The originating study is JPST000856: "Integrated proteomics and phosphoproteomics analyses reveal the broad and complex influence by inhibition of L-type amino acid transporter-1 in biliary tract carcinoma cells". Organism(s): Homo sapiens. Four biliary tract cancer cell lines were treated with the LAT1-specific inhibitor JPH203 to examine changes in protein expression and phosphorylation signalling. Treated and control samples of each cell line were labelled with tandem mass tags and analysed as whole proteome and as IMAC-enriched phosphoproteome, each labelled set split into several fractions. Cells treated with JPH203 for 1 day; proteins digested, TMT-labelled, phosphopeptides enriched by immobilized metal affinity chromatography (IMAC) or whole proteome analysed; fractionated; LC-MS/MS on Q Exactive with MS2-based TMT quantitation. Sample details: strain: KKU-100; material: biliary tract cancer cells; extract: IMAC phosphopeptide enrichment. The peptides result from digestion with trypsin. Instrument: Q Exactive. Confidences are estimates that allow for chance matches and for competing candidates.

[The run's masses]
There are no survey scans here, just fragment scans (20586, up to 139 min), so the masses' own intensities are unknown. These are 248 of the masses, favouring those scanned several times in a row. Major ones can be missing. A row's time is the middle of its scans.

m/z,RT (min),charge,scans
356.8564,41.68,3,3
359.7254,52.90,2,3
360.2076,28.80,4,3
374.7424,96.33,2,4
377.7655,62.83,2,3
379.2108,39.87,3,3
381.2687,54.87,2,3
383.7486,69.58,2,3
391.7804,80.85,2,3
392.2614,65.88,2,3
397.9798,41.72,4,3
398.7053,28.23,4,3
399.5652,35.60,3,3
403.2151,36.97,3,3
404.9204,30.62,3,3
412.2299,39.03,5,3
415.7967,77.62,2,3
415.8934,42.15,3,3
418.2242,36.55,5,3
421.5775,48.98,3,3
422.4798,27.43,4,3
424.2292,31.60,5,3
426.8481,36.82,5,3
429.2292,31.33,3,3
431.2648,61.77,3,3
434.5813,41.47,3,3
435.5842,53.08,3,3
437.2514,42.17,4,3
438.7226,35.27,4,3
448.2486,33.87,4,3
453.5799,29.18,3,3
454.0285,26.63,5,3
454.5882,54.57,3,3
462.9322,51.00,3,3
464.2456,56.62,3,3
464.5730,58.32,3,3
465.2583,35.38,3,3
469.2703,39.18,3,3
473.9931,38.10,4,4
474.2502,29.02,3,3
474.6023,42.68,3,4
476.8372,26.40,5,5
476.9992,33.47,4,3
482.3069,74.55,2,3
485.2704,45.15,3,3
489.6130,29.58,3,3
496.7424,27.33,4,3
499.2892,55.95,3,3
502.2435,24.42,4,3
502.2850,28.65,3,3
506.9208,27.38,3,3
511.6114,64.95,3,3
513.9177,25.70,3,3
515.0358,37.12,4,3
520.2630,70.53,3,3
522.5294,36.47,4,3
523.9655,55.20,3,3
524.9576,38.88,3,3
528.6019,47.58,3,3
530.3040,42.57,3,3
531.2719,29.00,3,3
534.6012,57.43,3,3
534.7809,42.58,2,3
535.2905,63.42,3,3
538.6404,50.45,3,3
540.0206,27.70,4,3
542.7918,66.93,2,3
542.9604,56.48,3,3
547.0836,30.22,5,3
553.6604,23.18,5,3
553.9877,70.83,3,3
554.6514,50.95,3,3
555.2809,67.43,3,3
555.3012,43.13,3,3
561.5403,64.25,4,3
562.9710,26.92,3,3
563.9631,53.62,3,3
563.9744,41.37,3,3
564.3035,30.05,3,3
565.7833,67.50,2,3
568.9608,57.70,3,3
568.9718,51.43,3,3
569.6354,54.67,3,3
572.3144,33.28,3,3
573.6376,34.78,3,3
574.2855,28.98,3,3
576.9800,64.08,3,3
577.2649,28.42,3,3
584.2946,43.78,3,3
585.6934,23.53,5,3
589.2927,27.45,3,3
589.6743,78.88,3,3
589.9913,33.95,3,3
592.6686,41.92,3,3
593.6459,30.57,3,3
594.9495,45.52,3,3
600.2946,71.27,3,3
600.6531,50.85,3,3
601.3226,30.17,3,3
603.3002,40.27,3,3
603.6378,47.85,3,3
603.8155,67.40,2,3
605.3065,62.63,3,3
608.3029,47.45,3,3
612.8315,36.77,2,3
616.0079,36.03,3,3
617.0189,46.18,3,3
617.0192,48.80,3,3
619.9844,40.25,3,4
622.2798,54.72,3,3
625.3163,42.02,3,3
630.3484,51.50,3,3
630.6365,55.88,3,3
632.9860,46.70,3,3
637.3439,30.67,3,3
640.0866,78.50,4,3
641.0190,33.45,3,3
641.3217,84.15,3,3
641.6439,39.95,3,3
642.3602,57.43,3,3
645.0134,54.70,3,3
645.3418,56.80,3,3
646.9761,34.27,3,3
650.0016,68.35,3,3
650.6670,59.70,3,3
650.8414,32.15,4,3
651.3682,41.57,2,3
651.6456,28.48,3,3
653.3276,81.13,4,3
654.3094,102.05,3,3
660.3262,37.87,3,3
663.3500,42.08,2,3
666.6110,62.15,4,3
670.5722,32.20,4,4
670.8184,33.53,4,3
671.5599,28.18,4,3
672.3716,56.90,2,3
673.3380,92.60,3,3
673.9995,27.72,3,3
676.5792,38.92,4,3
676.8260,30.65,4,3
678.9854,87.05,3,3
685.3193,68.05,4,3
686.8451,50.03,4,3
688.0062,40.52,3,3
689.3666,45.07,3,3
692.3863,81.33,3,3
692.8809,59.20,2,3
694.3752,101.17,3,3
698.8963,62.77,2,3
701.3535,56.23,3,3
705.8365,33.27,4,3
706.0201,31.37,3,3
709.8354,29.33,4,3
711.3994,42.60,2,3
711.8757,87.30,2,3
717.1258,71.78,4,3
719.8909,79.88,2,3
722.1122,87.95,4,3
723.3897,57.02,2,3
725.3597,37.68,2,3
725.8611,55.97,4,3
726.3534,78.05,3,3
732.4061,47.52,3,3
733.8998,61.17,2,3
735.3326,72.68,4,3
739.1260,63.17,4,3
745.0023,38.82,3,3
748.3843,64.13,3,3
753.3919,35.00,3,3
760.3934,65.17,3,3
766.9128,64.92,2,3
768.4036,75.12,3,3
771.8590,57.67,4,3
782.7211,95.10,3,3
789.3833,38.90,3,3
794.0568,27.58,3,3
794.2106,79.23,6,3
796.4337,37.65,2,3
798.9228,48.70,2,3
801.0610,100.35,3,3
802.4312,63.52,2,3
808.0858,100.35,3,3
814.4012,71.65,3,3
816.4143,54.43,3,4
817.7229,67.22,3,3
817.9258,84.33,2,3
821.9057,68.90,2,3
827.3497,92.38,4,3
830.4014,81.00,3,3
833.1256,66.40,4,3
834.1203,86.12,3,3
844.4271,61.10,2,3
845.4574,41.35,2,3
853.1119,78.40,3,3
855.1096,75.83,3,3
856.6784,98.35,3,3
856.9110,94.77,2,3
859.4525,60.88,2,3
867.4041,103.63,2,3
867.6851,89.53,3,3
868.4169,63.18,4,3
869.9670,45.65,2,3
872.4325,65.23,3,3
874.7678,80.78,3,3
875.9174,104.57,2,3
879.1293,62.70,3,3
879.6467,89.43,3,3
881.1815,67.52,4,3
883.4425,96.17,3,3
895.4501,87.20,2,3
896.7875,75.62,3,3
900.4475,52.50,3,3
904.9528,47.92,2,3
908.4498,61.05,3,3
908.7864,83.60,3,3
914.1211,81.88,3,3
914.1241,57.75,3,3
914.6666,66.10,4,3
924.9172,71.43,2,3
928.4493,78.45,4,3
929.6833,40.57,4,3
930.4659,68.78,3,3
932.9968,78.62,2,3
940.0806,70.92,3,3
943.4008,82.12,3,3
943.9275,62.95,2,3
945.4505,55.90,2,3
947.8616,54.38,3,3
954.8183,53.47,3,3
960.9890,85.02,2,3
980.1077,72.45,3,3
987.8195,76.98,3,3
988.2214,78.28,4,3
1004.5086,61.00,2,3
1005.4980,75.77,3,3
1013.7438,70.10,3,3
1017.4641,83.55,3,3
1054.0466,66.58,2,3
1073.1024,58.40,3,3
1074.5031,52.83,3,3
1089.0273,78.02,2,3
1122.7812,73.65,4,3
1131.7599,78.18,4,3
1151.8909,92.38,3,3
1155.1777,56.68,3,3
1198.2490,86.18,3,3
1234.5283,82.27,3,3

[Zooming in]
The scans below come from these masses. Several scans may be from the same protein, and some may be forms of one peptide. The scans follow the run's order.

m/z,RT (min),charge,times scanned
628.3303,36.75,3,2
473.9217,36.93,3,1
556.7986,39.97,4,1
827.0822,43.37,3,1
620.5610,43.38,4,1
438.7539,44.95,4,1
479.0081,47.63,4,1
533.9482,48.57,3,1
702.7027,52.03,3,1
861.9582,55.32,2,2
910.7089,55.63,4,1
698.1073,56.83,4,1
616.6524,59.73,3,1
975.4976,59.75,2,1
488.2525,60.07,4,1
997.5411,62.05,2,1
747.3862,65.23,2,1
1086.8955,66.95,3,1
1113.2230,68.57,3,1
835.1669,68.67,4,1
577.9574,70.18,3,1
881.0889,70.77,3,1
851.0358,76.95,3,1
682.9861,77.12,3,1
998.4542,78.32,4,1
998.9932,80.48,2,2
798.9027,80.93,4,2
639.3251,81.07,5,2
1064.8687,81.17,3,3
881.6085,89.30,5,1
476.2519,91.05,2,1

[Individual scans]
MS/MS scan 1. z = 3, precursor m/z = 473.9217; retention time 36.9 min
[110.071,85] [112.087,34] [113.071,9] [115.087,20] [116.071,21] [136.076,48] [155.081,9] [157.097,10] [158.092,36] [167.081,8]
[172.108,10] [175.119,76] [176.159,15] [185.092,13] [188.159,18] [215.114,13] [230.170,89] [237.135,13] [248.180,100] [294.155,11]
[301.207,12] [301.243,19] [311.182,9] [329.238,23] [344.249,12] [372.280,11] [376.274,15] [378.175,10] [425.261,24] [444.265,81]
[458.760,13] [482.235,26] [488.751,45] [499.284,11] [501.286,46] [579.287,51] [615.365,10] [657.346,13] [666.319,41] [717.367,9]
Best match: (+229.16)-VDGPRSPSYGR (99%)
Protein: Serine/arginine-rich splicing factor 1 (SRSF1, Q07955)
Ion assignments:
m/z 175.119: y1+
m/z 482.235: y4+
m/z 579.287: y5+
m/z 666.319: y6+
m/z 488.751: y9++
m/z 329.238: b1+
m/z 444.265: b2+
m/z 501.286: b3+
m/z 158.092: y1-NH3+
m/z 215.114: y2-NH3+
m/z 378.175: y3-NH3+
m/z 301.243: a1+
m/z 155.081: int(GP)
m/z 157.097: int(SP-CO)
m/z 167.081: int(SP-H2O)
m/z 185.092: int(SP)
m/z 311.182: int(GPR)
m/z 112.087: imm(R-NH3)
m/z 136.076: imm(Y)
m/z 230.170: intact tag

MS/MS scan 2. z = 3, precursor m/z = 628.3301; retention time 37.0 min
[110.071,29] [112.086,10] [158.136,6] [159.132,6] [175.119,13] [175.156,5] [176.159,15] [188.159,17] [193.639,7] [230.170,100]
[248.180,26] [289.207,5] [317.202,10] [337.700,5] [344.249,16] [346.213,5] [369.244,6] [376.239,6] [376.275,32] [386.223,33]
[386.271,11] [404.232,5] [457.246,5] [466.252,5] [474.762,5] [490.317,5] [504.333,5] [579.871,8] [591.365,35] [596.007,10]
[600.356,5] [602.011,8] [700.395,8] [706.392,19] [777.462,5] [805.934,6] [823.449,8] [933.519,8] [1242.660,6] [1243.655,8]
Best match: (+229.16)-RVHS(+79.97)TSSLDSQK(+229.16) (80%); or (+229.16)-SS(+79.97)PVNRPSSATNK(+229.16) (15%)
Another sequence also explains some of the peaks.
Protein: Spatacsin (SPG11, Q96JI7), if the peptide is right
Ion assignments (top candidate):
m/z 376.275: y1+
m/z 504.333: y2+
m/z 591.365: y3+
m/z 706.392: y4+
m/z 386.271: b1+
m/z 193.639: b1++
m/z 346.213: b4-H3PO4++
m/z 110.071: imm(H)
m/z 112.086: imm(R-NH3)
m/z 230.170: intact tag

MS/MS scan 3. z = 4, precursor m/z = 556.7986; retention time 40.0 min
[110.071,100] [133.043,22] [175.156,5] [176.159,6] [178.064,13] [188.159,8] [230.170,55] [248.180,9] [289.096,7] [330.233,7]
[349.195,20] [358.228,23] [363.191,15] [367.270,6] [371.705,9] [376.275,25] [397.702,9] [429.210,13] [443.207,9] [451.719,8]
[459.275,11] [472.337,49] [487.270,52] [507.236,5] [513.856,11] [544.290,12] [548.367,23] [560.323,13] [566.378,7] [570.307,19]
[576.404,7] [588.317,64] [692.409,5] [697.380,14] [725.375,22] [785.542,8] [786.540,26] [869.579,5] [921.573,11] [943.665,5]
Best match: (+229.16)-QETHC(+57.02)QST(+79.97)PLK(+229.16)K(+229.16) (95%)
Protein: Anillin (ANLN, Q9NQW6)
Ion assignments:
m/z 376.275: y1+
m/z 367.270: y2++
m/z 943.665: y4+
m/z 472.337: y4++
m/z 358.228: b1+
m/z 487.270: b2+
m/z 588.317: b3+
m/z 725.375: b4+
m/z 363.191: b4++
m/z 443.207: b5++
m/z 507.236: b6++
m/z 513.856: y5-H3PO4++
m/z 570.307: b3-H2O+
m/z 330.233: a1+
m/z 459.275: a2+
m/z 560.323: a3+
m/z 697.380: a4+
m/z 289.096: int(C(+57.02)Q)
m/z 110.071: imm(H)
m/z 133.043: imm(C(cam))
m/z 230.170: intact tag

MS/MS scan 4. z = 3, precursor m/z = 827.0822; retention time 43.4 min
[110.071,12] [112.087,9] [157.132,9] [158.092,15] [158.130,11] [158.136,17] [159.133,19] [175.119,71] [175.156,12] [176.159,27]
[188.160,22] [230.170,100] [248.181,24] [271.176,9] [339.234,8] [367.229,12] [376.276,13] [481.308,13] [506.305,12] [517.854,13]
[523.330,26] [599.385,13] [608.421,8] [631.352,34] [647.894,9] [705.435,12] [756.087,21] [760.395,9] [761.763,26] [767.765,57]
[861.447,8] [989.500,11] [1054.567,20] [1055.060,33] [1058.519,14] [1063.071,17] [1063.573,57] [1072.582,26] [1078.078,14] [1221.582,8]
Best match: (+229.16)-HRIS(+79.97)K(+229.16)YS(+79.97)QTESQQIR (95%)
Protein: Polyamine-transporting ATPase 13A3 (ATP13A3, Q9H7F0)
Ion assignments:
m/z 175.119: y1+
m/z 631.352: y5+
m/z 760.395: y6+
m/z 861.447: y7+
m/z 989.500: y8+
m/z 367.229: b1+
m/z 523.330: b2+
m/z 158.092: y1-NH3+
m/z 271.176: y2-NH3+
m/z 1058.519: y9-H3PO4+
m/z 1221.582: y10-H3PO4+
m/z 506.305: b2-NH3+
m/z 705.435: b4-H3PO4+
m/z 339.234: a1+
m/z 608.421: a3+
m/z 110.071: imm(H)
m/z 112.087: imm(R-NH3)
m/z 230.170: intact tag

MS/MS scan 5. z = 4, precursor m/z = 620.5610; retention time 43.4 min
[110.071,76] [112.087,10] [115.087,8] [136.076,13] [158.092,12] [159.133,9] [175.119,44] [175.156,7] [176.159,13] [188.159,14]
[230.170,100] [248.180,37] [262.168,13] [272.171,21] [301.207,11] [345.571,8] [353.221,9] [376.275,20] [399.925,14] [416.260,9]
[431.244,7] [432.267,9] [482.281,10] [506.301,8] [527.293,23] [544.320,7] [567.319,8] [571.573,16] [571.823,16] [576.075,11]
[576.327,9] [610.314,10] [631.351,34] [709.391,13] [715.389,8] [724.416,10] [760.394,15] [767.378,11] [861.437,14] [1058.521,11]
The same neutral mass as scan 4, in a different charge state and at about the same time. The peaks in common include scan 4's y1+, y5+, y6+ and y7+.
Best match: (+229.16)-HRIS(+79.97)K(+229.16)YS(+79.97)QTESQQIR (80%); or (+229.16)-HRIS(+79.97)K(+229.16)Y(+79.97)SQTESQQIR (10%)
The fragments leave the site open.
Protein: Polyamine-transporting ATPase 13A3 (ATP13A3, Q9H7F0)
Ion assignments (top candidate):
m/z 175.119: y1+
m/z 416.260: y3+
m/z 544.320: y4+
m/z 631.351: y5+
m/z 760.394: y6+
m/z 861.437: y7+
m/z 262.168: b2++
m/z 158.092: y1-NH3+
m/z 527.293: y4-NH3+
m/z 1058.521: y9-H3PO4+
m/z 506.301: b2-NH3+
m/z 353.221: b4-H3PO4++
m/z 110.071: imm(H)
m/z 112.087: imm(R-NH3)
m/z 136.076: imm(Y)
m/z 230.170: intact tag

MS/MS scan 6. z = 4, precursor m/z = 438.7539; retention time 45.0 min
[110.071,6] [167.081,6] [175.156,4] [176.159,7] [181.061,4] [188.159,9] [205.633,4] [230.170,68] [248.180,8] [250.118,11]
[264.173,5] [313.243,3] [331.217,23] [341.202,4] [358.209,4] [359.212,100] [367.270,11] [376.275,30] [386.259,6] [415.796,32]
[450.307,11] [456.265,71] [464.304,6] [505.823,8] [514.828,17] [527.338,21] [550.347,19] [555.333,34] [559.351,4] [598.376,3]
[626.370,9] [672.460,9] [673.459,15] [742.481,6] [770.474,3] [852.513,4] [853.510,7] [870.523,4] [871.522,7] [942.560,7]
Best match: (+229.16)-EPVAES(+79.97)PK(+229.16)K(+229.16) (99%)
Protein: Leukocyte receptor cluster member 8 (LENG8, Q96PV6)
Ion assignments:
m/z 376.275: y1+
m/z 367.270: y2++
m/z 415.796: y3++
m/z 359.212: b1+
m/z 456.265: b2+
m/z 555.333: b3+
m/z 626.370: b4+
m/z 450.307: y4-H3PO4++
m/z 514.828: y5-H3PO4++
m/z 550.347: y6-H3PO4++
m/z 331.217: a1+
m/z 527.338: a3+
m/z 598.376: a4+
m/z 230.170: intact tag

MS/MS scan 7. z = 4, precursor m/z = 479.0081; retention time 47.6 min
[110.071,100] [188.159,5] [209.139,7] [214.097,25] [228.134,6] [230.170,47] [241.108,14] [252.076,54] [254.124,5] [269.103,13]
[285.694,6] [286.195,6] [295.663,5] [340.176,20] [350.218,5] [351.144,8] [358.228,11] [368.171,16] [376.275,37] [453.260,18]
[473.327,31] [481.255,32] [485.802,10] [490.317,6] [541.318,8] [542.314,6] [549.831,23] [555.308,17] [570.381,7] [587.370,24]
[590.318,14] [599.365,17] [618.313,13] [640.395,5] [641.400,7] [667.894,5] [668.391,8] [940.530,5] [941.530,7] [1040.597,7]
Best match: unidentified

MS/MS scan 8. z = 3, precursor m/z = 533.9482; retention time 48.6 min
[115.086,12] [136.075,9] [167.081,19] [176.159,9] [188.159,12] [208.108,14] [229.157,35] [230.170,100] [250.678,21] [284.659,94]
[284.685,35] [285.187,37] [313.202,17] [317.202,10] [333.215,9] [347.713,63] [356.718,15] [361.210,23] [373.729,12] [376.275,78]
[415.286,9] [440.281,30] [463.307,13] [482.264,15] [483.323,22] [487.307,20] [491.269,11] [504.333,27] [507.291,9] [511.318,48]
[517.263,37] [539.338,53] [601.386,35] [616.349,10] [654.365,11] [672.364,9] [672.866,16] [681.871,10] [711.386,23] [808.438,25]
Best match: (+229.16)-ARAPS(+79.97)PGDYK(+229.16) (99%)
Protein: Protein AF-17 (MLLT6, P55198)
Ion assignments:
m/z 376.275: y1+
m/z 539.338: y2+
m/z 654.365: y3+
m/z 711.386: y4+
m/z 808.438: y5+
m/z 229.157: b2++
m/z 313.202: b4++
m/z 440.281: b2-NH3+
m/z 511.318: b3-NH3+
m/z 347.713: b5-H3PO4++
m/z 482.264: b8-H3PO4++
m/z 136.075: imm(Y)
m/z 230.170: intact tag

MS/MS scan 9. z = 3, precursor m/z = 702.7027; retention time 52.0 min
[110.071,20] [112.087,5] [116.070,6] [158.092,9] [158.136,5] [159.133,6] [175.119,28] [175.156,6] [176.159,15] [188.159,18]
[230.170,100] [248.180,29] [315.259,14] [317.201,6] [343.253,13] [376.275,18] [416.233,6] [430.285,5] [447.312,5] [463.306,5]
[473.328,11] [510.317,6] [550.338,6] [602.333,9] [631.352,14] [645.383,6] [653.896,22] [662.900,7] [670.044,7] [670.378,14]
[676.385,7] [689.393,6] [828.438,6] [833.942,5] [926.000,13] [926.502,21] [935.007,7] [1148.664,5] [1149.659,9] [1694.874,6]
Best match: (+229.16)-ISK(+229.16)YS(+79.97)QTESQQIR (80%); or (+229.16)-ISK(+229.16)YSQT(+79.97)ESQQIR (5%)
The fragments leave the site open.
Protein: Polyamine-transporting ATPase 13A3 (ATP13A3, Q9H7F0)
Ion assignments (top candidate):
m/z 175.119: y1+
m/z 631.352: y5+
m/z 343.253: b1+
m/z 430.285: b2+
m/z 158.092: y1-NH3+
m/z 510.317: b5-H3PO4++
m/z 689.393: b8-H3PO4++
m/z 315.259: a1+
m/z 670.044: parent-H3PO4+++
m/z 112.087: imm(R-NH3)
m/z 230.170: intact tag
m/z 670.378: parent-H3PO4+++ 13C

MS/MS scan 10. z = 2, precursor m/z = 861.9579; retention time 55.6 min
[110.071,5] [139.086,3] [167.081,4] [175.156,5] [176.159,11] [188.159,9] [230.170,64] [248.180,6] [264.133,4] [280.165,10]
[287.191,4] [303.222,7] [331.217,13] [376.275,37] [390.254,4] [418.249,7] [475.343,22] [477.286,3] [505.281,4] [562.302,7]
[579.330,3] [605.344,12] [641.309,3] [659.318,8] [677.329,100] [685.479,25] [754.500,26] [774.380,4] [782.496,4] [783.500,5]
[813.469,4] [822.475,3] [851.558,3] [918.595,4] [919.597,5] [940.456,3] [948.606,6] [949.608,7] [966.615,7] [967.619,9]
Best match: (+229.16)-TSSGDPPS(+79.97)PLVK(+229.16) (99%)
Protein: Cell division cycle-associated protein 3 (CDCA3, Q99618)
Ion assignments:
m/z 376.275: y1+
m/z 475.343: y2+
m/z 685.479: y4+
m/z 331.217: b1+
m/z 418.249: b2+
m/z 505.281: b3+
m/z 562.302: b4+
m/z 677.329: b5+
m/z 774.380: b6+
m/z 754.500: y5-H3PO4+
m/z 851.558: y6-H3PO4+
m/z 948.606: y7-H3PO4+
m/z 659.318: b5-H2O+
m/z 940.456: b8-H3PO4+
m/z 303.222: a1+
m/z 390.254: a2+
m/z 477.286: a3+
m/z 230.170: intact tag
m/z 949.608: y7-H3PO4+ 13C

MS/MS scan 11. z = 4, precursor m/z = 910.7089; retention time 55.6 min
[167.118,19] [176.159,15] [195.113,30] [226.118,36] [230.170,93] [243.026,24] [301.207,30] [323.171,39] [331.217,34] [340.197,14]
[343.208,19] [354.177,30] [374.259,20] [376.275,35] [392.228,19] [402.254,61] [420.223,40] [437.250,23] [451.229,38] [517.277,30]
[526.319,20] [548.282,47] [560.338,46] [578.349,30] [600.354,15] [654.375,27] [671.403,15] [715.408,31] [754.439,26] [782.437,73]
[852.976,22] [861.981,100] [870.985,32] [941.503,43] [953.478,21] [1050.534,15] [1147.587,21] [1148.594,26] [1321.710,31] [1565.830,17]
Best match: (+229.16)-APQQQPPPQQPPPPQPPPQQPPPPPSYS(+79.97)PAR selected as M+2 (60%); or (+229.16)-APQQQPPPQQPPPPQPPPQQPPPPPS(+79.97)YSPAR selected as M+2 (15%)
The fragments leave the site open.
Protein: Heterogeneous nuclear ribonucleoprotein U-like protein 1 (HNRNPUL1, Q9BUJ2), if the peptide is right
Ion assignments (top candidate):
m/z 343.208: y3+
m/z 301.207: b1+
m/z 526.319: b3+
m/z 654.375: b4+
m/z 782.437: b5+
m/z 953.478: y9-H3PO4+
m/z 1050.534: y10-H3PO4+
m/z 1147.587: y11-H3PO4+
m/z 754.439: a5+
m/z 230.170: intact tag
m/z 1148.594: y11-H3PO4+ 13C

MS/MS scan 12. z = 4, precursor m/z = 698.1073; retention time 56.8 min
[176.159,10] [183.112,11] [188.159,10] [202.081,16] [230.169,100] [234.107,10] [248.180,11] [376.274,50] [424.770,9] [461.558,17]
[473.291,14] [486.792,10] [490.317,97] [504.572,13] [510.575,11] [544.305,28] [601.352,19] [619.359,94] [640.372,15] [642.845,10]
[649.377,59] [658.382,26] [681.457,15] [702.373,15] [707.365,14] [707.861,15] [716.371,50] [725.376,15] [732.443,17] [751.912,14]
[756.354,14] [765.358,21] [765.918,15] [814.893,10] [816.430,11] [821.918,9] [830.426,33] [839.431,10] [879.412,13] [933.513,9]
Best match: (+229.16)-K(+229.16)RC(+57.02)S(+79.97)DNTEVEVSNLENK(+229.16) (99%)
Protein: Anillin (ANLN, Q9NQW6)
Ion assignments:
m/z 376.274: y1+
m/z 490.317: y2+
m/z 619.359: y3+
m/z 732.443: y4+
m/z 933.513: y6+
m/z 765.358: b8++
m/z 510.575: b8+++
m/z 814.893: b9++
m/z 879.412: b10++
m/z 473.291: y2-NH3+
m/z 601.352: y3-H2O+
m/z 486.792: b4-H3PO4++
m/z 544.305: b5-H3PO4++
m/z 716.371: b8-H3PO4++
m/z 756.354: b8-H2O++
m/z 830.426: b10-H3PO4++
m/z 202.081: int(SN)
m/z 230.169: intact tag

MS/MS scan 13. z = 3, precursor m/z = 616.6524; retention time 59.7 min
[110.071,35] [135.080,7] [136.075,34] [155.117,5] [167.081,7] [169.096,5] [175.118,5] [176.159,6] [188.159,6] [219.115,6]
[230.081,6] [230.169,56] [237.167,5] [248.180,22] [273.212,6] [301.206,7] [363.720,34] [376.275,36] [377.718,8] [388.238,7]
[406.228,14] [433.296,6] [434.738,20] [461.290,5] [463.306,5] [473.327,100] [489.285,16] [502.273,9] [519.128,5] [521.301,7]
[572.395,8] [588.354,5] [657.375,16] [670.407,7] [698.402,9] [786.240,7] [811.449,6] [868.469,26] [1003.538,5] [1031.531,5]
Best match: (+229.16)-ASTVS(+79.97)PGGYM(+15.99)VPK(+229.16) (99%)
Protein: Transcription factor Gibbin (AHDC1, Q5TGY3)
Ion assignments:
m/z 376.275: y1+
m/z 473.327: y2+
m/z 237.167: y2++
m/z 572.395: y3+
m/z 301.206: b1+
m/z 388.238: b2+
m/z 489.285: b3+
m/z 588.354: b4+
m/z 657.375: b5-H3PO4+
m/z 811.449: b7-H3PO4+
m/z 868.469: b8-H3PO4+
m/z 1031.531: b9-H3PO4+
m/z 273.212: a1+
m/z 461.290: a3+
m/z 136.075: imm(Y)
m/z 230.169: intact tag

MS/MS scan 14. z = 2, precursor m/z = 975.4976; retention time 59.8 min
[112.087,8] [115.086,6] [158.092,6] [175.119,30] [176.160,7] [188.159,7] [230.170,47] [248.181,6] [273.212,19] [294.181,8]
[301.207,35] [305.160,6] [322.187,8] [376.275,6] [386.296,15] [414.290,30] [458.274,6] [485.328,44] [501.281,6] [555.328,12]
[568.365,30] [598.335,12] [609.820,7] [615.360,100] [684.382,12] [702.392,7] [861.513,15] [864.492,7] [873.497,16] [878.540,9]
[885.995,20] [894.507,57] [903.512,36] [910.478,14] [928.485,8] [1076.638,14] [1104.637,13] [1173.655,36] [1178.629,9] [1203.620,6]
Best match: (+229.16)-ALAM(+15.99)PGRPES(+79.97)PPVFR (99%)
Protein: KN motif and ankyrin repeat domain-containing protein 2 (KANK2, Q63ZY3)
Ion assignments:
m/z 175.119: y1+
m/z 322.187: y2+
m/z 615.360: y5+
m/z 301.207: b1+
m/z 414.290: b2+
m/z 485.328: b3+
m/z 158.092: y1-NH3+
m/z 305.160: y2-NH3+
m/z 501.281: y4-NH3+
m/z 598.335: y5-NH3+
m/z 684.382: y6-H3PO4+
m/z 910.478: y8-H3PO4+
m/z 568.365: b4-CH4SO+
m/z 878.540: b7-CH4SO+
m/z 1104.637: b9-CH4SO+
m/z 273.212: a1+
m/z 386.296: a2+
m/z 294.181: int(PPV)
m/z 112.087: imm(R-NH3)
m/z 230.170: intact tag

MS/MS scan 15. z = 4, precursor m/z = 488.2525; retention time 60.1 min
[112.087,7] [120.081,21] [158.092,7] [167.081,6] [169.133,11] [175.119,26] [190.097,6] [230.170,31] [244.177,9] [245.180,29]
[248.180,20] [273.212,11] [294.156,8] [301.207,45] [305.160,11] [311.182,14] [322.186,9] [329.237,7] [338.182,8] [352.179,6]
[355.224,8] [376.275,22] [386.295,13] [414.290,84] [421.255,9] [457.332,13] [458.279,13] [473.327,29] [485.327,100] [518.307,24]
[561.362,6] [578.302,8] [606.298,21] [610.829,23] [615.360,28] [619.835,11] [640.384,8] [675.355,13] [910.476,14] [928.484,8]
The same neutral mass as scan 14, at another charge and at about the same time. The peaks in common include scan 14's b1+, b2+, b3+, y1+, y2+ and y5+.
Best match: (+229.16)-ALAM(+15.99)PGRPES(+79.97)PPVFR (99%)
Protein: KN motif and ankyrin repeat domain-containing protein 2 (KANK2, Q63ZY3)
Ion assignments:
m/z 175.119: y1+
m/z 322.186: y2+
m/z 421.255: y3+
m/z 518.307: y4+
m/z 615.360: y5+
m/z 301.207: b1+
m/z 414.290: b2+
m/z 485.327: b3+
m/z 158.092: y1-NH3+
m/z 305.160: y2-NH3+
m/z 910.476: y8-H3PO4+
m/z 610.829: y11-H3PO4++
m/z 273.212: a1+
m/z 386.295: a2+
m/z 457.332: a3+
m/z 311.182: int(PGR)
m/z 112.087: imm(R-NH3)
m/z 120.081: imm(F)
m/z 230.170: intact tag

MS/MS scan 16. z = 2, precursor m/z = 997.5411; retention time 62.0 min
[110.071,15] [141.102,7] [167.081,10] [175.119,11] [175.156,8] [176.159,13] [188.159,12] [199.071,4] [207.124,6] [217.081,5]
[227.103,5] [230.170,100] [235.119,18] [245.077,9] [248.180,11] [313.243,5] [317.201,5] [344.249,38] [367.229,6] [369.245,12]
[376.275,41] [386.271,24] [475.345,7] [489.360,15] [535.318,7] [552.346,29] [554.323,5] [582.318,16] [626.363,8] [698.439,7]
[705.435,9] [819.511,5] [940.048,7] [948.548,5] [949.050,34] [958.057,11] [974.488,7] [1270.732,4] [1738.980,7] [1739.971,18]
Best match: (+229.16)-RPS(+79.97)PLSENVSELK(+229.16) (80%); or (+229.16)-RPSPLS(+79.97)ENVSELK(+229.16) (10%)
The fragments leave the site open.
Protein: Cell division cycle-associated protein 3 (CDCA3, Q99618)
Ion assignments (top candidate):
m/z 376.275: y1+
m/z 489.360: y2+
m/z 705.435: y4+
m/z 386.271: b1+
m/z 552.346: b3-H3PO4+
m/z 948.548: parent-H3PO4++
m/z 230.170: intact tag

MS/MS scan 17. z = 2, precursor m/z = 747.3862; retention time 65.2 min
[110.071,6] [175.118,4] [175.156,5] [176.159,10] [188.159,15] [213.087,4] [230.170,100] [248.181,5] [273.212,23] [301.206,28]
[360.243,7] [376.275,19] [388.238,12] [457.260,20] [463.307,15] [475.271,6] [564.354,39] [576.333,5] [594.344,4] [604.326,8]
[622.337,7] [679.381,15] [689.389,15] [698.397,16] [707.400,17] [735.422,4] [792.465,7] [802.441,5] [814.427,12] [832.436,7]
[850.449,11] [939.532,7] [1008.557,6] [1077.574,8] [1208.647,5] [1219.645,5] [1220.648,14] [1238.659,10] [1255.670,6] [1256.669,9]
Best match: (+229.16)-ASS(+79.97)FLDTSK(+229.16) (98%)
Protein: DmX-like protein 1 (DMXL1, Q9Y485)
Ion assignments:
m/z 376.275: y1+
m/z 463.307: y2+
m/z 564.354: y3+
m/z 679.381: y4+
m/z 792.465: y5+
m/z 939.532: y6+
m/z 301.206: b1+
m/z 388.238: b2+
m/z 1008.557: y7-H3PO4+
m/z 457.260: b3-H3PO4+
m/z 604.326: b4-H3PO4+
m/z 832.436: b6-H3PO4+
m/z 273.212: a1+
m/z 360.243: a2+
m/z 698.397: parent-H3PO4++
m/z 230.170: intact tag

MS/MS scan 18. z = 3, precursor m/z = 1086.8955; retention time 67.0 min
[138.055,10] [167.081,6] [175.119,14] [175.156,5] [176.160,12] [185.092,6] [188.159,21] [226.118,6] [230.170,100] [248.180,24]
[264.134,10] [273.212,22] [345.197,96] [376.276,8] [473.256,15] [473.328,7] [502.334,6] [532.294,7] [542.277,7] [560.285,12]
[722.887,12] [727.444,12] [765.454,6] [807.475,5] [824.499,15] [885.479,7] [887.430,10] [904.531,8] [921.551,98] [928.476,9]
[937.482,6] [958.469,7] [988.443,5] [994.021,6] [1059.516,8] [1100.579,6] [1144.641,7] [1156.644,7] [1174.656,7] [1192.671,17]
Best match: (+229.16)-N(+0.98)QSPTEAEK(+229.16)PAS(+79.97)SSLPSSPPPQLLTR (90%)
Protein: Nuclear pore complex protein Nup88 (NUP88, Q99567)
Ion assignments:
m/z 175.119: y1+
m/z 502.334: y4+
m/z 727.444: y6+
m/z 824.499: y7+
m/z 921.551: y8+
m/z 1192.671: y11+
m/z 345.197: b1+
m/z 473.256: b2+
m/z 560.285: b3+
m/z 887.430: b6+
m/z 958.469: b7+
m/z 722.887: b9++
m/z 807.475: y7-NH3+
m/z 904.531: y8-NH3+
m/z 1174.656: y11-H2O+
m/z 542.277: b3-H2O+
m/z 928.476: b14-H3PO4++
m/z 532.294: a3+
m/z 167.081: int(SP-H2O)
m/z 185.092: int(SP)
m/z 226.118: int(PQ)
m/z 230.170: intact tag

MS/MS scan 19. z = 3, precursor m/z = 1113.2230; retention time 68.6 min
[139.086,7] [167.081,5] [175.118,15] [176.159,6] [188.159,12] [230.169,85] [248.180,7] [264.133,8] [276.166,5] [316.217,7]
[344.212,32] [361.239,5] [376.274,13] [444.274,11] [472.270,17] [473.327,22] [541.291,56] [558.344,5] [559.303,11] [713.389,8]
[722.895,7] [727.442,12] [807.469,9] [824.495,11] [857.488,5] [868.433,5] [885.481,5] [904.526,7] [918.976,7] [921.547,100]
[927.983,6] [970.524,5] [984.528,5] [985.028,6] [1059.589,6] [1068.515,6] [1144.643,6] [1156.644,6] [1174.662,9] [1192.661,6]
Best match: (+229.16)-NQS(+79.97)PTEAEK(+229.16)PASSSLPSS(+79.97)PPPQLLTR (50%); or (+229.16)-NQSPT(+79.97)EAEK(+229.16)PASSSLPSS(+79.97)PPPQLLTR (20%); or (+229.16)-NQS(+79.97)PTEAEK(+229.16)PASSSLPS(+79.97)SPPPQLLTR (5%)
The fragments leave the site open.
Protein: Nuclear pore complex protein Nup88 (NUP88, Q99567), if the peptide is right
Ion assignments (top candidate):
m/z 175.118: y1+
m/z 276.166: y2+
m/z 727.442: y6+
m/z 824.495: y7+
m/z 921.547: y8+
m/z 344.212: b1+
m/z 472.270: b2+
m/z 807.469: y7-NH3+
m/z 904.526: y8-NH3+
m/z 1174.662: y11-H3PO4+
m/z 541.291: b3-H3PO4+
m/z 868.433: b6-H3PO4+
m/z 1068.515: b8-H3PO4+
m/z 713.389: b9-H3PO4++
m/z 927.983: b14-H3PO4++
m/z 984.528: b15-H3PO4++
m/z 316.217: a1+
m/z 444.274: a2+
m/z 558.344: int(AEK(+229.16))
m/z 885.481: int(PTEAEK(+229.16))
m/z 230.169: intact tag
m/z 985.028: b15-H3PO4++ 13C

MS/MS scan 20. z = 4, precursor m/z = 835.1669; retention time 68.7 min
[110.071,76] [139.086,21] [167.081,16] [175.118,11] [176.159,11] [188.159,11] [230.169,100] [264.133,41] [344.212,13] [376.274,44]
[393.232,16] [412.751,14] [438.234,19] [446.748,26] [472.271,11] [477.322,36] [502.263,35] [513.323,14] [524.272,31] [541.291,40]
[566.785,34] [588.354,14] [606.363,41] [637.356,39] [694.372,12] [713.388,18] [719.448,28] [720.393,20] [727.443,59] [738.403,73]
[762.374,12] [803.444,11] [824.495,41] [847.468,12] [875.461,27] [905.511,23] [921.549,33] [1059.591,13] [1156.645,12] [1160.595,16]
Best match: (+229.16)-NQS(+79.97)PTEAEK(+229.16)PASSSLPSS(+79.97)PPPQLLTR (45%); or (+229.16)-NQS(+79.97)PTEAEK(+229.16)PASSSLPS(+79.97)SPPPQLLTR (15%); or (+229.16)-NQS(+79.97)PTEAEK(+229.16)PASS(+79.97)SLPSSPPPQLLTR (10%); or (+229.16)-NQS(+79.97)PTEAEK(+229.16)PAS(+79.97)SSLPSSPPPQLLTR (10%)
The fragments leave the site open.
Protein: Nuclear pore complex protein Nup88 (NUP88, Q99567), if the peptide is right
Ion assignments (top candidate):
m/z 175.118: y1+
m/z 727.443: y6+
m/z 824.495: y7+
m/z 412.751: y7++
m/z 921.549: y8+
m/z 344.212: b1+
m/z 472.271: b2+
m/z 762.374: b9++
m/z 541.291: b3-H3PO4+
m/z 713.388: b9-H3PO4++
m/z 230.169: intact tag

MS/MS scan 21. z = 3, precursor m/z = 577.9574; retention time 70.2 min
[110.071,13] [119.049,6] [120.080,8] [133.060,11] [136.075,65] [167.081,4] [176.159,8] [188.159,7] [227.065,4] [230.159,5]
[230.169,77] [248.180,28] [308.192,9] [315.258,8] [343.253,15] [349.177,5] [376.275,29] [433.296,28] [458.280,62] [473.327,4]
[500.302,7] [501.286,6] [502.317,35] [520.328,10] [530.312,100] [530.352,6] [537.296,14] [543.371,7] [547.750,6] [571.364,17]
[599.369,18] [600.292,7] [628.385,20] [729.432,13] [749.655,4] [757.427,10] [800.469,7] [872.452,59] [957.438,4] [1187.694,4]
Best match: (+229.16)-LDLGEDYPS(+79.97)GK(+229.16) (98%)
Protein: ATP-dependent RNA helicase DHX15 (DHX15, O43143)
Ion assignments:
m/z 376.275: y1+
m/z 433.296: y2+
m/z 600.292: y3+
m/z 349.177: y4++
m/z 343.253: b1+
m/z 458.280: b2+
m/z 571.364: b3+
m/z 628.385: b4+
m/z 757.427: b5+
m/z 872.452: b6+
m/z 502.317: y3-H3PO4+
m/z 599.369: y4-H3PO4+
m/z 315.258: a1+
m/z 543.371: a3+
m/z 729.432: a5+
m/z 136.075: imm(Y)
m/z 230.169: intact tag

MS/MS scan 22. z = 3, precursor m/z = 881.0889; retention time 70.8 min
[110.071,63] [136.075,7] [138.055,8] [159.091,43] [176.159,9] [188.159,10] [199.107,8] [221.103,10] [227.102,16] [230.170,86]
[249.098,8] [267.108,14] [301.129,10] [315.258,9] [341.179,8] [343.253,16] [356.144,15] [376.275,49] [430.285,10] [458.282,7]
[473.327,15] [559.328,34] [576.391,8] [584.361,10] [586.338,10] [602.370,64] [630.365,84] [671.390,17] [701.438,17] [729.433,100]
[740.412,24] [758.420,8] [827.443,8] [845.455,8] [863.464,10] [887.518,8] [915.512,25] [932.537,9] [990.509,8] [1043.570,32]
Best match: (+229.16)-LSEAVWQPEEHYSSS(+79.97)PEK(+229.16) (90%)
Protein: DmX-like protein 1 (DMXL1, Q9Y485)
Ion assignments:
m/z 376.275: y1+
m/z 602.370: y3+
m/z 343.253: b1+
m/z 430.285: b2+
m/z 559.328: b3+
m/z 630.365: b4+
m/z 729.433: b5+
m/z 915.512: b6+
m/z 1043.570: b7+
m/z 584.361: y3-H2O+
m/z 671.390: y4-H3PO4+
m/z 758.420: y5-H3PO4+
m/z 845.455: y6-H3PO4+
m/z 315.258: a1+
m/z 701.438: a5+
m/z 887.518: a6+
m/z 199.107: int(PE-CO)
m/z 227.102: int(PE)
m/z 249.098: int(EH-H2O)
m/z 267.108: int(EH)
m/z 301.129: int(HY)
m/z 356.144: int(PEE)
m/z 110.071: imm(H)
m/z 136.075: imm(Y)
m/z 159.091: imm(W)
m/z 230.170: intact tag

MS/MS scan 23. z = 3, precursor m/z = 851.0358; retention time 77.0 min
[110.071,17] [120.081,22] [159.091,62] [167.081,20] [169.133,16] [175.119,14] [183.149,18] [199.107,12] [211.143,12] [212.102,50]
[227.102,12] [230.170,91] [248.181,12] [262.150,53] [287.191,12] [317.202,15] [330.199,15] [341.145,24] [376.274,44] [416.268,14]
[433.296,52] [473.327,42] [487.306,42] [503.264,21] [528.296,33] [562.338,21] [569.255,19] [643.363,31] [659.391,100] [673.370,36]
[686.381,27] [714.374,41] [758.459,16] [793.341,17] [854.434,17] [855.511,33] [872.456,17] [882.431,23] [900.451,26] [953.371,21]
Best match: (+229.16)-GPGSWWTS(+79.97)TESLC(+57.02)SNASGDSR (25%); or (+229.16)-GPGSWWTSTES(+79.97)LC(+57.02)SNASGDSR (25%); or (+229.16)-GPGSWWT(+79.97)STESLC(+57.02)SNASGDSR (25%); or (+229.16)-GPGSWWTST(+79.97)ESLC(+57.02)SNASGDSR (15%)
The fragments leave the site open.
Protein: KN motif and ankyrin repeat domain-containing protein 2 (KANK2, Q63ZY3)
Ion assignments (top candidate):
m/z 175.119: y1+
m/z 262.150: y2+
m/z 793.341: y8+
m/z 953.371: y9+
m/z 287.191: b1+
m/z 528.296: b4+
m/z 714.374: b5+
m/z 900.451: b6+
m/z 686.381: a5+
m/z 872.456: a6+
m/z 159.091: imm(W)
m/z 230.170: intact tag

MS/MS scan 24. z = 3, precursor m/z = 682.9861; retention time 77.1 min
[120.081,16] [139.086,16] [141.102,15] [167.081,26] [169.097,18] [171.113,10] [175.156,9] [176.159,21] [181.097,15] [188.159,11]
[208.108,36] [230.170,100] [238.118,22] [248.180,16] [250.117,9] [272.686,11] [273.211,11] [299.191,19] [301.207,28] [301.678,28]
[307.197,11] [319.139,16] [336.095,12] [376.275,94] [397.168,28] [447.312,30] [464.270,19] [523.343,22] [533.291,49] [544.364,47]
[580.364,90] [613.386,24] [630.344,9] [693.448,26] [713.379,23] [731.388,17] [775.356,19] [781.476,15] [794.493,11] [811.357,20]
Best match: (+229.16)-AYS(+79.97)PTC(+57.02)S(+79.97)PTLGFK(+229.16) (95%)
Protein: Transcription factor Gibbin (AHDC1, Q5TGY3)
Ion assignments:
m/z 376.275: y1+
m/z 523.343: y2+
m/z 580.364: y3+
m/z 693.448: y4+
m/z 794.493: y5+
m/z 301.207: b1+
m/z 464.270: b2+
m/z 533.291: b3-H3PO4+
m/z 630.344: b4-H3PO4+
m/z 731.388: b5-H3PO4+
m/z 811.357: b5-H2O+
m/z 273.211: a1+
m/z 171.113: int(LG)
m/z 120.081: imm(F)
m/z 230.170: intact tag

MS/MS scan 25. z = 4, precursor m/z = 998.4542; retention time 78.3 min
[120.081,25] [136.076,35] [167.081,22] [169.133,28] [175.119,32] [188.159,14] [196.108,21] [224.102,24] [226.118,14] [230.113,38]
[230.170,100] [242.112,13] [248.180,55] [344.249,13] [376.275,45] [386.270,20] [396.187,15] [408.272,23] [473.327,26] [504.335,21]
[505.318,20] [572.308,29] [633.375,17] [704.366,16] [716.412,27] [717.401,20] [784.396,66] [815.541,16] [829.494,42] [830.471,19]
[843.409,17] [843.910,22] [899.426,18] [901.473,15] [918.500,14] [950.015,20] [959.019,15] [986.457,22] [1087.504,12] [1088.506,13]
Best match: no reliable match

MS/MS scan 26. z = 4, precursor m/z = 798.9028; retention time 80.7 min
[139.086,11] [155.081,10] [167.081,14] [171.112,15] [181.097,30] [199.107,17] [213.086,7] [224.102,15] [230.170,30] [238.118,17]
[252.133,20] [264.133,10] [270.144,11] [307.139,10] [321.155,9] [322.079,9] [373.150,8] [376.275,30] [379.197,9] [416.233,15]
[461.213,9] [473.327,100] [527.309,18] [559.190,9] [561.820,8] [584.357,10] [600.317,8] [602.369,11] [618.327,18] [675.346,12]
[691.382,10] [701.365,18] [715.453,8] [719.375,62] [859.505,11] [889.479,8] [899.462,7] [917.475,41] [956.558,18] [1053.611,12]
Best match: (+229.16)-ADTTTPTPTAILAPGS(+79.97)PAS(+79.97)PPGSLEPK(+229.16) (50%); or (+229.16)-ADTTTPTPT(+79.97)AILAPGSPAS(+79.97)PPGSLEPK(+229.16) (25%); or (+229.16)-ADTTTPTPT(+79.97)AILAPGS(+79.97)PASPPGSLEPK(+229.16) (5%)
The fragments leave the site open.
Protein: Bromodomain-containing protein 2 (BRD2, P25440)
Ion assignments (top candidate):
m/z 376.275: y1+
m/z 473.327: y2+
m/z 602.369: y3+
m/z 715.453: y4+
m/z 859.505: y6+
m/z 956.558: y7+
m/z 1053.611: y8+
m/z 527.309: y8++
m/z 416.233: b2+
m/z 618.327: b4+
m/z 719.375: b5+
m/z 917.475: b7+
m/z 584.357: y3-H2O+
m/z 561.820: y9-H3PO4++
m/z 600.317: b4-H2O+
m/z 701.365: b5-H2O+
m/z 899.462: b7-H2O+
m/z 691.382: a5+
m/z 889.479: a7+
m/z 155.081: int(PG)
m/z 171.112: int(TP-CO)
m/z 181.097: int(TP-H2O)
m/z 199.107: int(TP)
m/z 252.133: int(PPG)
m/z 270.144: int(PTA)
m/z 322.079: int(PGS(+79.97))
m/z 230.170: intact tag

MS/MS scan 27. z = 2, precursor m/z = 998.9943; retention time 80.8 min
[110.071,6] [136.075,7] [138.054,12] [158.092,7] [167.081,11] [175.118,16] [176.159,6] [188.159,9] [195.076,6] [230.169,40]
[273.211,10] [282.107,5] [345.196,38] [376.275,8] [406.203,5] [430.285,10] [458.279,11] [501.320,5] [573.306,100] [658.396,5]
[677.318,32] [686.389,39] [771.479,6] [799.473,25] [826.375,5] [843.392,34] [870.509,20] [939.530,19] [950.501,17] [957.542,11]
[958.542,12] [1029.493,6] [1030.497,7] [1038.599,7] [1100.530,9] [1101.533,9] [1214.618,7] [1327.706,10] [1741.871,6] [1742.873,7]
Best match: (+229.16)-DLDLLASVPS(+79.97)PSSSGSR (98%)
Protein: Stromal membrane-associated protein 2 (SMAP2, Q8WU79)
Ion assignments:
m/z 175.118: y1+
m/z 406.203: y4+
m/z 677.318: y7+
m/z 345.196: b1+
m/z 458.279: b2+
m/z 573.306: b3+
m/z 686.389: b4+
m/z 799.473: b5+
m/z 870.509: b6+
m/z 957.542: b7+
m/z 158.092: y1-NH3+
m/z 843.392: y9-H3PO4+
m/z 1029.493: y11-H3PO4+
m/z 1100.530: y12-H3PO4+
m/z 939.530: b7-H2O+
m/z 1038.599: b8-H2O+
m/z 430.285: a2+
m/z 658.396: a4+
m/z 771.479: a5+
m/z 230.169: intact tag
m/z 958.542: b7+ 13C
m/z 1030.497: y11-H3PO4+ 13C
m/z 1101.533: y12-H3PO4+ 13C

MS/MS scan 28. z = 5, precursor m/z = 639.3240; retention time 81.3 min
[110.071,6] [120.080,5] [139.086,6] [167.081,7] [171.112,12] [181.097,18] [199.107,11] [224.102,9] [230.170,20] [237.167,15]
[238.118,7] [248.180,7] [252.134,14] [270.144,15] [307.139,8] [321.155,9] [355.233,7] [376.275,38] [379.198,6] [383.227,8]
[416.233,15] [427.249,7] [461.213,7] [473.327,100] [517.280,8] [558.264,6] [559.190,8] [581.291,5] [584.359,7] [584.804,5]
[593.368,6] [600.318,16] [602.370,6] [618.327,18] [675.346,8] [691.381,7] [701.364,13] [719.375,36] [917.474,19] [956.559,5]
Best match: (+229.16)-ADTTTPTPT(+79.97)AILAPGS(+79.97)PASPPGSLEPK(+229.16) (40%); or (+229.16)-ADTTTPTPT(+79.97)AILAPGSPAS(+79.97)PPGSLEPK(+229.16) (35%); or (+229.16)-ADTTTPTPTAILAPGS(+79.97)PAS(+79.97)PPGSLEPK(+229.16) (5%)
The fragments leave the site open.
Protein: Bromodomain-containing protein 2 (BRD2, P25440)
Ion assignments (top candidate):
m/z 376.275: y1+
m/z 473.327: y2+
m/z 237.167: y2++
m/z 602.370: y3+
m/z 956.559: y7+
m/z 416.233: b2+
m/z 517.280: b3+
m/z 618.327: b4+
m/z 719.375: b5+
m/z 917.474: b7+
m/z 584.359: y3-H2O+
m/z 600.318: b4-H2O+
m/z 701.364: b5-H2O+
m/z 691.381: a5+
m/z 171.112: int(TP-CO)
m/z 181.097: int(TP-H2O)
m/z 199.107: int(TP)
m/z 252.134: int(PPG)
m/z 581.291: int(PPGSLE)
m/z 230.170: intact tag

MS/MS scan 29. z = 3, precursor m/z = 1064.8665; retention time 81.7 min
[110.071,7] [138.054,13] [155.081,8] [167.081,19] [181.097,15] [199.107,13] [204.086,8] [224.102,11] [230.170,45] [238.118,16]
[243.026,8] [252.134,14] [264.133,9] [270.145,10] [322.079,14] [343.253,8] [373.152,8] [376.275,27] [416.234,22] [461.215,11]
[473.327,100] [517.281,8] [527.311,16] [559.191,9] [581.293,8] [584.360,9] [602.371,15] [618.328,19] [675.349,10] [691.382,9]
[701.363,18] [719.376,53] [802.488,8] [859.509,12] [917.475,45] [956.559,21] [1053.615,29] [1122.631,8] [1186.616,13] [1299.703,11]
Best match: (+229.16)-ADTTTPTPTAILAPGS(+79.97)PAS(+79.97)PPGSLEPK(+229.16) (99%)
Protein: Bromodomain-containing protein 2 (BRD2, P25440)
Ion assignments:
m/z 376.275: y1+
m/z 473.327: y2+
m/z 602.371: y3+
m/z 802.488: y5+
m/z 859.509: y6+
m/z 956.559: y7+
m/z 1053.615: y8+
m/z 527.311: y8++
m/z 416.234: b2+
m/z 517.281: b3+
m/z 618.328: b4+
m/z 719.376: b5+
m/z 917.475: b7+
m/z 1186.616: b10+
m/z 1299.703: b11+
m/z 584.360: y3-H2O+
m/z 1122.631: y9-H3PO4+
m/z 701.363: b5-H2O+
m/z 691.382: a5+
m/z 155.081: int(PG)
m/z 181.097: int(TP-H2O)
m/z 199.107: int(TP)
m/z 252.134: int(PPG)
m/z 270.145: int(PTA)
m/z 322.079: int(PGS(+79.97))
m/z 581.293: int(PPGSLE)
m/z 230.170: intact tag

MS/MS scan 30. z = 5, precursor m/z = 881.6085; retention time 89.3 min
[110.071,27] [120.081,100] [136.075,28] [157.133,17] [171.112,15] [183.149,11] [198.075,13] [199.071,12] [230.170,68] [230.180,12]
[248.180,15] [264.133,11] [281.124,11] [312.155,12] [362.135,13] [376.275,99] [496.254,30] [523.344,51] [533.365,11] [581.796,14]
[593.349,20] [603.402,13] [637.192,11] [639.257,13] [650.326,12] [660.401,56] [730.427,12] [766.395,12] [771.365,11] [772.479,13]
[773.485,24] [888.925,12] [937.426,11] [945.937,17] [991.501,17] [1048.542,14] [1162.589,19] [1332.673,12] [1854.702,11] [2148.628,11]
Best match: (+229.16)-RGRS(+79.97)PQPPAEEDEDDFDDTLVAIDTYNC(+57.02)DLHFK(+229.16) (90%)
Protein: Heterogeneous nuclear ribonucleoprotein U-like protein 1 (HNRNPUL1, Q9BUJ2)
Ion assignments:
m/z 376.275: y1+
m/z 523.344: y2+
m/z 660.401: y3+
m/z 773.485: y4+
m/z 1048.542: y6+
m/z 1162.589: y7+
m/z 581.796: y7++
m/z 771.365: y10++
m/z 766.395: b4+
m/z 991.501: b6+
m/z 496.254: b6++
m/z 945.937: b15-H3PO4++
m/z 171.112: int(VA)
m/z 639.257: int(PPAEED)
m/z 110.071: imm(H)
m/z 120.081: imm(F)
m/z 136.075: imm(Y)
m/z 230.170: intact tag

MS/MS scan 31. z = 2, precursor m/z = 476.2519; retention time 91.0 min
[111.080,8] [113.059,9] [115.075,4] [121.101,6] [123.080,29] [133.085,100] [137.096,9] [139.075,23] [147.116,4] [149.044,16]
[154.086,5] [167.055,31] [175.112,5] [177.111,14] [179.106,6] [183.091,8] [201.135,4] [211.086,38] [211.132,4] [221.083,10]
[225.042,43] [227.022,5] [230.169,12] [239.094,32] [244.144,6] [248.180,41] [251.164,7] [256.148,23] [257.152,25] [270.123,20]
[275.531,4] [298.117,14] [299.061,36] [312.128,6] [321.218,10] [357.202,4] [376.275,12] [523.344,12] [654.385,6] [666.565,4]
Best match: no confident match

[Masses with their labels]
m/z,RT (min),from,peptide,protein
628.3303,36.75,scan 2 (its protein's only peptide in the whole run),(+229.16)-RVHS(+79.97)TSSLDSQK(+229.16) (uncertain),"SPG11, if the peptide is right (rests on one peptide)"
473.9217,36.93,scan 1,(+229.16)-VDGPRSPSYGR,SRSF1
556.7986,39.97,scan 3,(+229.16)-QETHC(+57.02)QST(+79.97)PLK(+229.16)K(+229.16),ANLN
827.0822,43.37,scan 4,(+229.16)-HRIS(+79.97)K(+229.16)YS(+79.97)QTESQQIR,ATP13A3
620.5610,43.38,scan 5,(+229.16)-HRIS(+79.97)K(+229.16)YS(+79.97)QTESQQIR (site uncertain),ATP13A3
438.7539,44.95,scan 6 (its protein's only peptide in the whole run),(+229.16)-EPVAES(+79.97)PK(+229.16)K(+229.16),LENG8 (rests on one peptide)
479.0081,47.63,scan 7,unassigned,-
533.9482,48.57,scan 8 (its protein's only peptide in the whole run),(+229.16)-ARAPS(+79.97)PGDYK(+229.16),MLLT6 (rests on one peptide)
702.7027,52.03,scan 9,(+229.16)-ISK(+229.16)YS(+79.97)QTESQQIR (site uncertain),ATP13A3
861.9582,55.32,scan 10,(+229.16)-TSSGDPPS(+79.97)PLVK(+229.16),CDCA3
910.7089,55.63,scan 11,(+229.16)-APQQQPPPQQPPPPQPPPQQPPPPPSYS(+79.97)PAR selected as M+2 (uncertain),"HNRNPUL1, if the peptide is right"
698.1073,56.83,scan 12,(+229.16)-K(+229.16)RC(+57.02)S(+79.97)DNTEVEVSNLENK(+229.16),ANLN
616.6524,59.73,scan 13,(+229.16)-ASTVS(+79.97)PGGYM(+15.99)VPK(+229.16),AHDC1
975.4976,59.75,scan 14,(+229.16)-ALAM(+15.99)PGRPES(+79.97)PPVFR,KANK2
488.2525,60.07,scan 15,(+229.16)-ALAM(+15.99)PGRPES(+79.97)PPVFR,KANK2
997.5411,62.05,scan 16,(+229.16)-RPS(+79.97)PLSENVSELK(+229.16) (site uncertain),CDCA3
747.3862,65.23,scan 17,(+229.16)-ASS(+79.97)FLDTSK(+229.16),DMXL1
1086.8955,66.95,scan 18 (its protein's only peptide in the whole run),(+229.16)-N(+0.98)QSPTEAEK(+229.16)PAS(+79.97)SSLPSSPPPQLLTR,NUP88 (rests on one peptide)
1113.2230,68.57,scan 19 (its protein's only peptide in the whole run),(+229.16)-NQS(+79.97)PTEAEK(+229.16)PASSSLPSS(+79.97)PPPQLLTR (only a guess),"NUP88, if the peptide is right (rests on one peptide)"
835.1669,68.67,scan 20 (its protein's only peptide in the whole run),(+229.16)-NQS(+79.97)PTEAEK(+229.16)PASSSLPSS(+79.97)PPPQLLTR (only a guess),"NUP88, if the peptide is right (rests on one peptide)"
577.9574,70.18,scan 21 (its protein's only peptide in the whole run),(+229.16)-LDLGEDYPS(+79.97)GK(+229.16),DHX15 (rests on one peptide)
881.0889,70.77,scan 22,(+229.16)-LSEAVWQPEEHYSSS(+79.97)PEK(+229.16),DMXL1
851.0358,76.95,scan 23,(+229.16)-GPGSWWTS(+79.97)TESLC(+57.02)SNASGDSR (site uncertain),KANK2
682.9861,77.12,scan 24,(+229.16)-AYS(+79.97)PTC(+57.02)S(+79.97)PTLGFK(+229.16),AHDC1
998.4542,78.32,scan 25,unassigned,-
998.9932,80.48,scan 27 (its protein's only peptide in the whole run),(+229.16)-DLDLLASVPS(+79.97)PSSSGSR,SMAP2 (rests on one peptide)
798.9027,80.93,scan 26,(+229.16)-ADTTTPTPTAILAPGS(+79.97)PAS(+79.97)PPGSLEPK(+229.16) (site uncertain),BRD2
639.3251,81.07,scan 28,(+229.16)-ADTTTPTPT(+79.97)AILAPGS(+79.97)PASPPGSLEPK(+229.16) (site uncertain),BRD2
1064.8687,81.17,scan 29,(+229.16)-ADTTTPTPTAILAPGS(+79.97)PAS(+79.97)PPGSLEPK(+229.16),BRD2
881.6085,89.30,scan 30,(+229.16)-RGRS(+79.97)PQPPAEEDEDDFDDTLVAIDTYNC(+57.02)DLHFK(+229.16),HNRNPUL1
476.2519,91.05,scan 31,unassigned,-

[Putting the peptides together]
- Scans 3 and 12: 2 peptides of Anillin (ANLN, Q9NQW6). These scans cover residues 69-85 and 465-476 of its 1124 residues.
- Scans 4, 5 and 9: 2 peptides of Polyamine-transporting ATPase 13A3 (ATP13A3, Q9H7F0). These scans cover residues 124-138 of its 1226 residues.
- Scans 10 and 16: 2 peptides of Cell division cycle-associated protein 3 (CDCA3, Q99618). These scans cover residues 80-91 and 220-232 of its 268 residues.
- Scans 13 and 24: 2 peptides of Transcription factor Gibbin (AHDC1, Q5TGY3). These scans cover residues 1060-1072 and 1397-1409 of its 1603 residues.
- Scans 14, 15 and 23: 2 peptides of KN motif and ankyrin repeat domain-containing protein 2 (KANK2, Q63ZY3). These scans cover residues 76-96 and 366-380 of its 851 residues.
- Scans 17 and 22: 2 peptides of DmX-like protein 1 (DMXL1, Q9Y485). These scans cover residues 904-921 and 1894-1902 of its 3027 residues.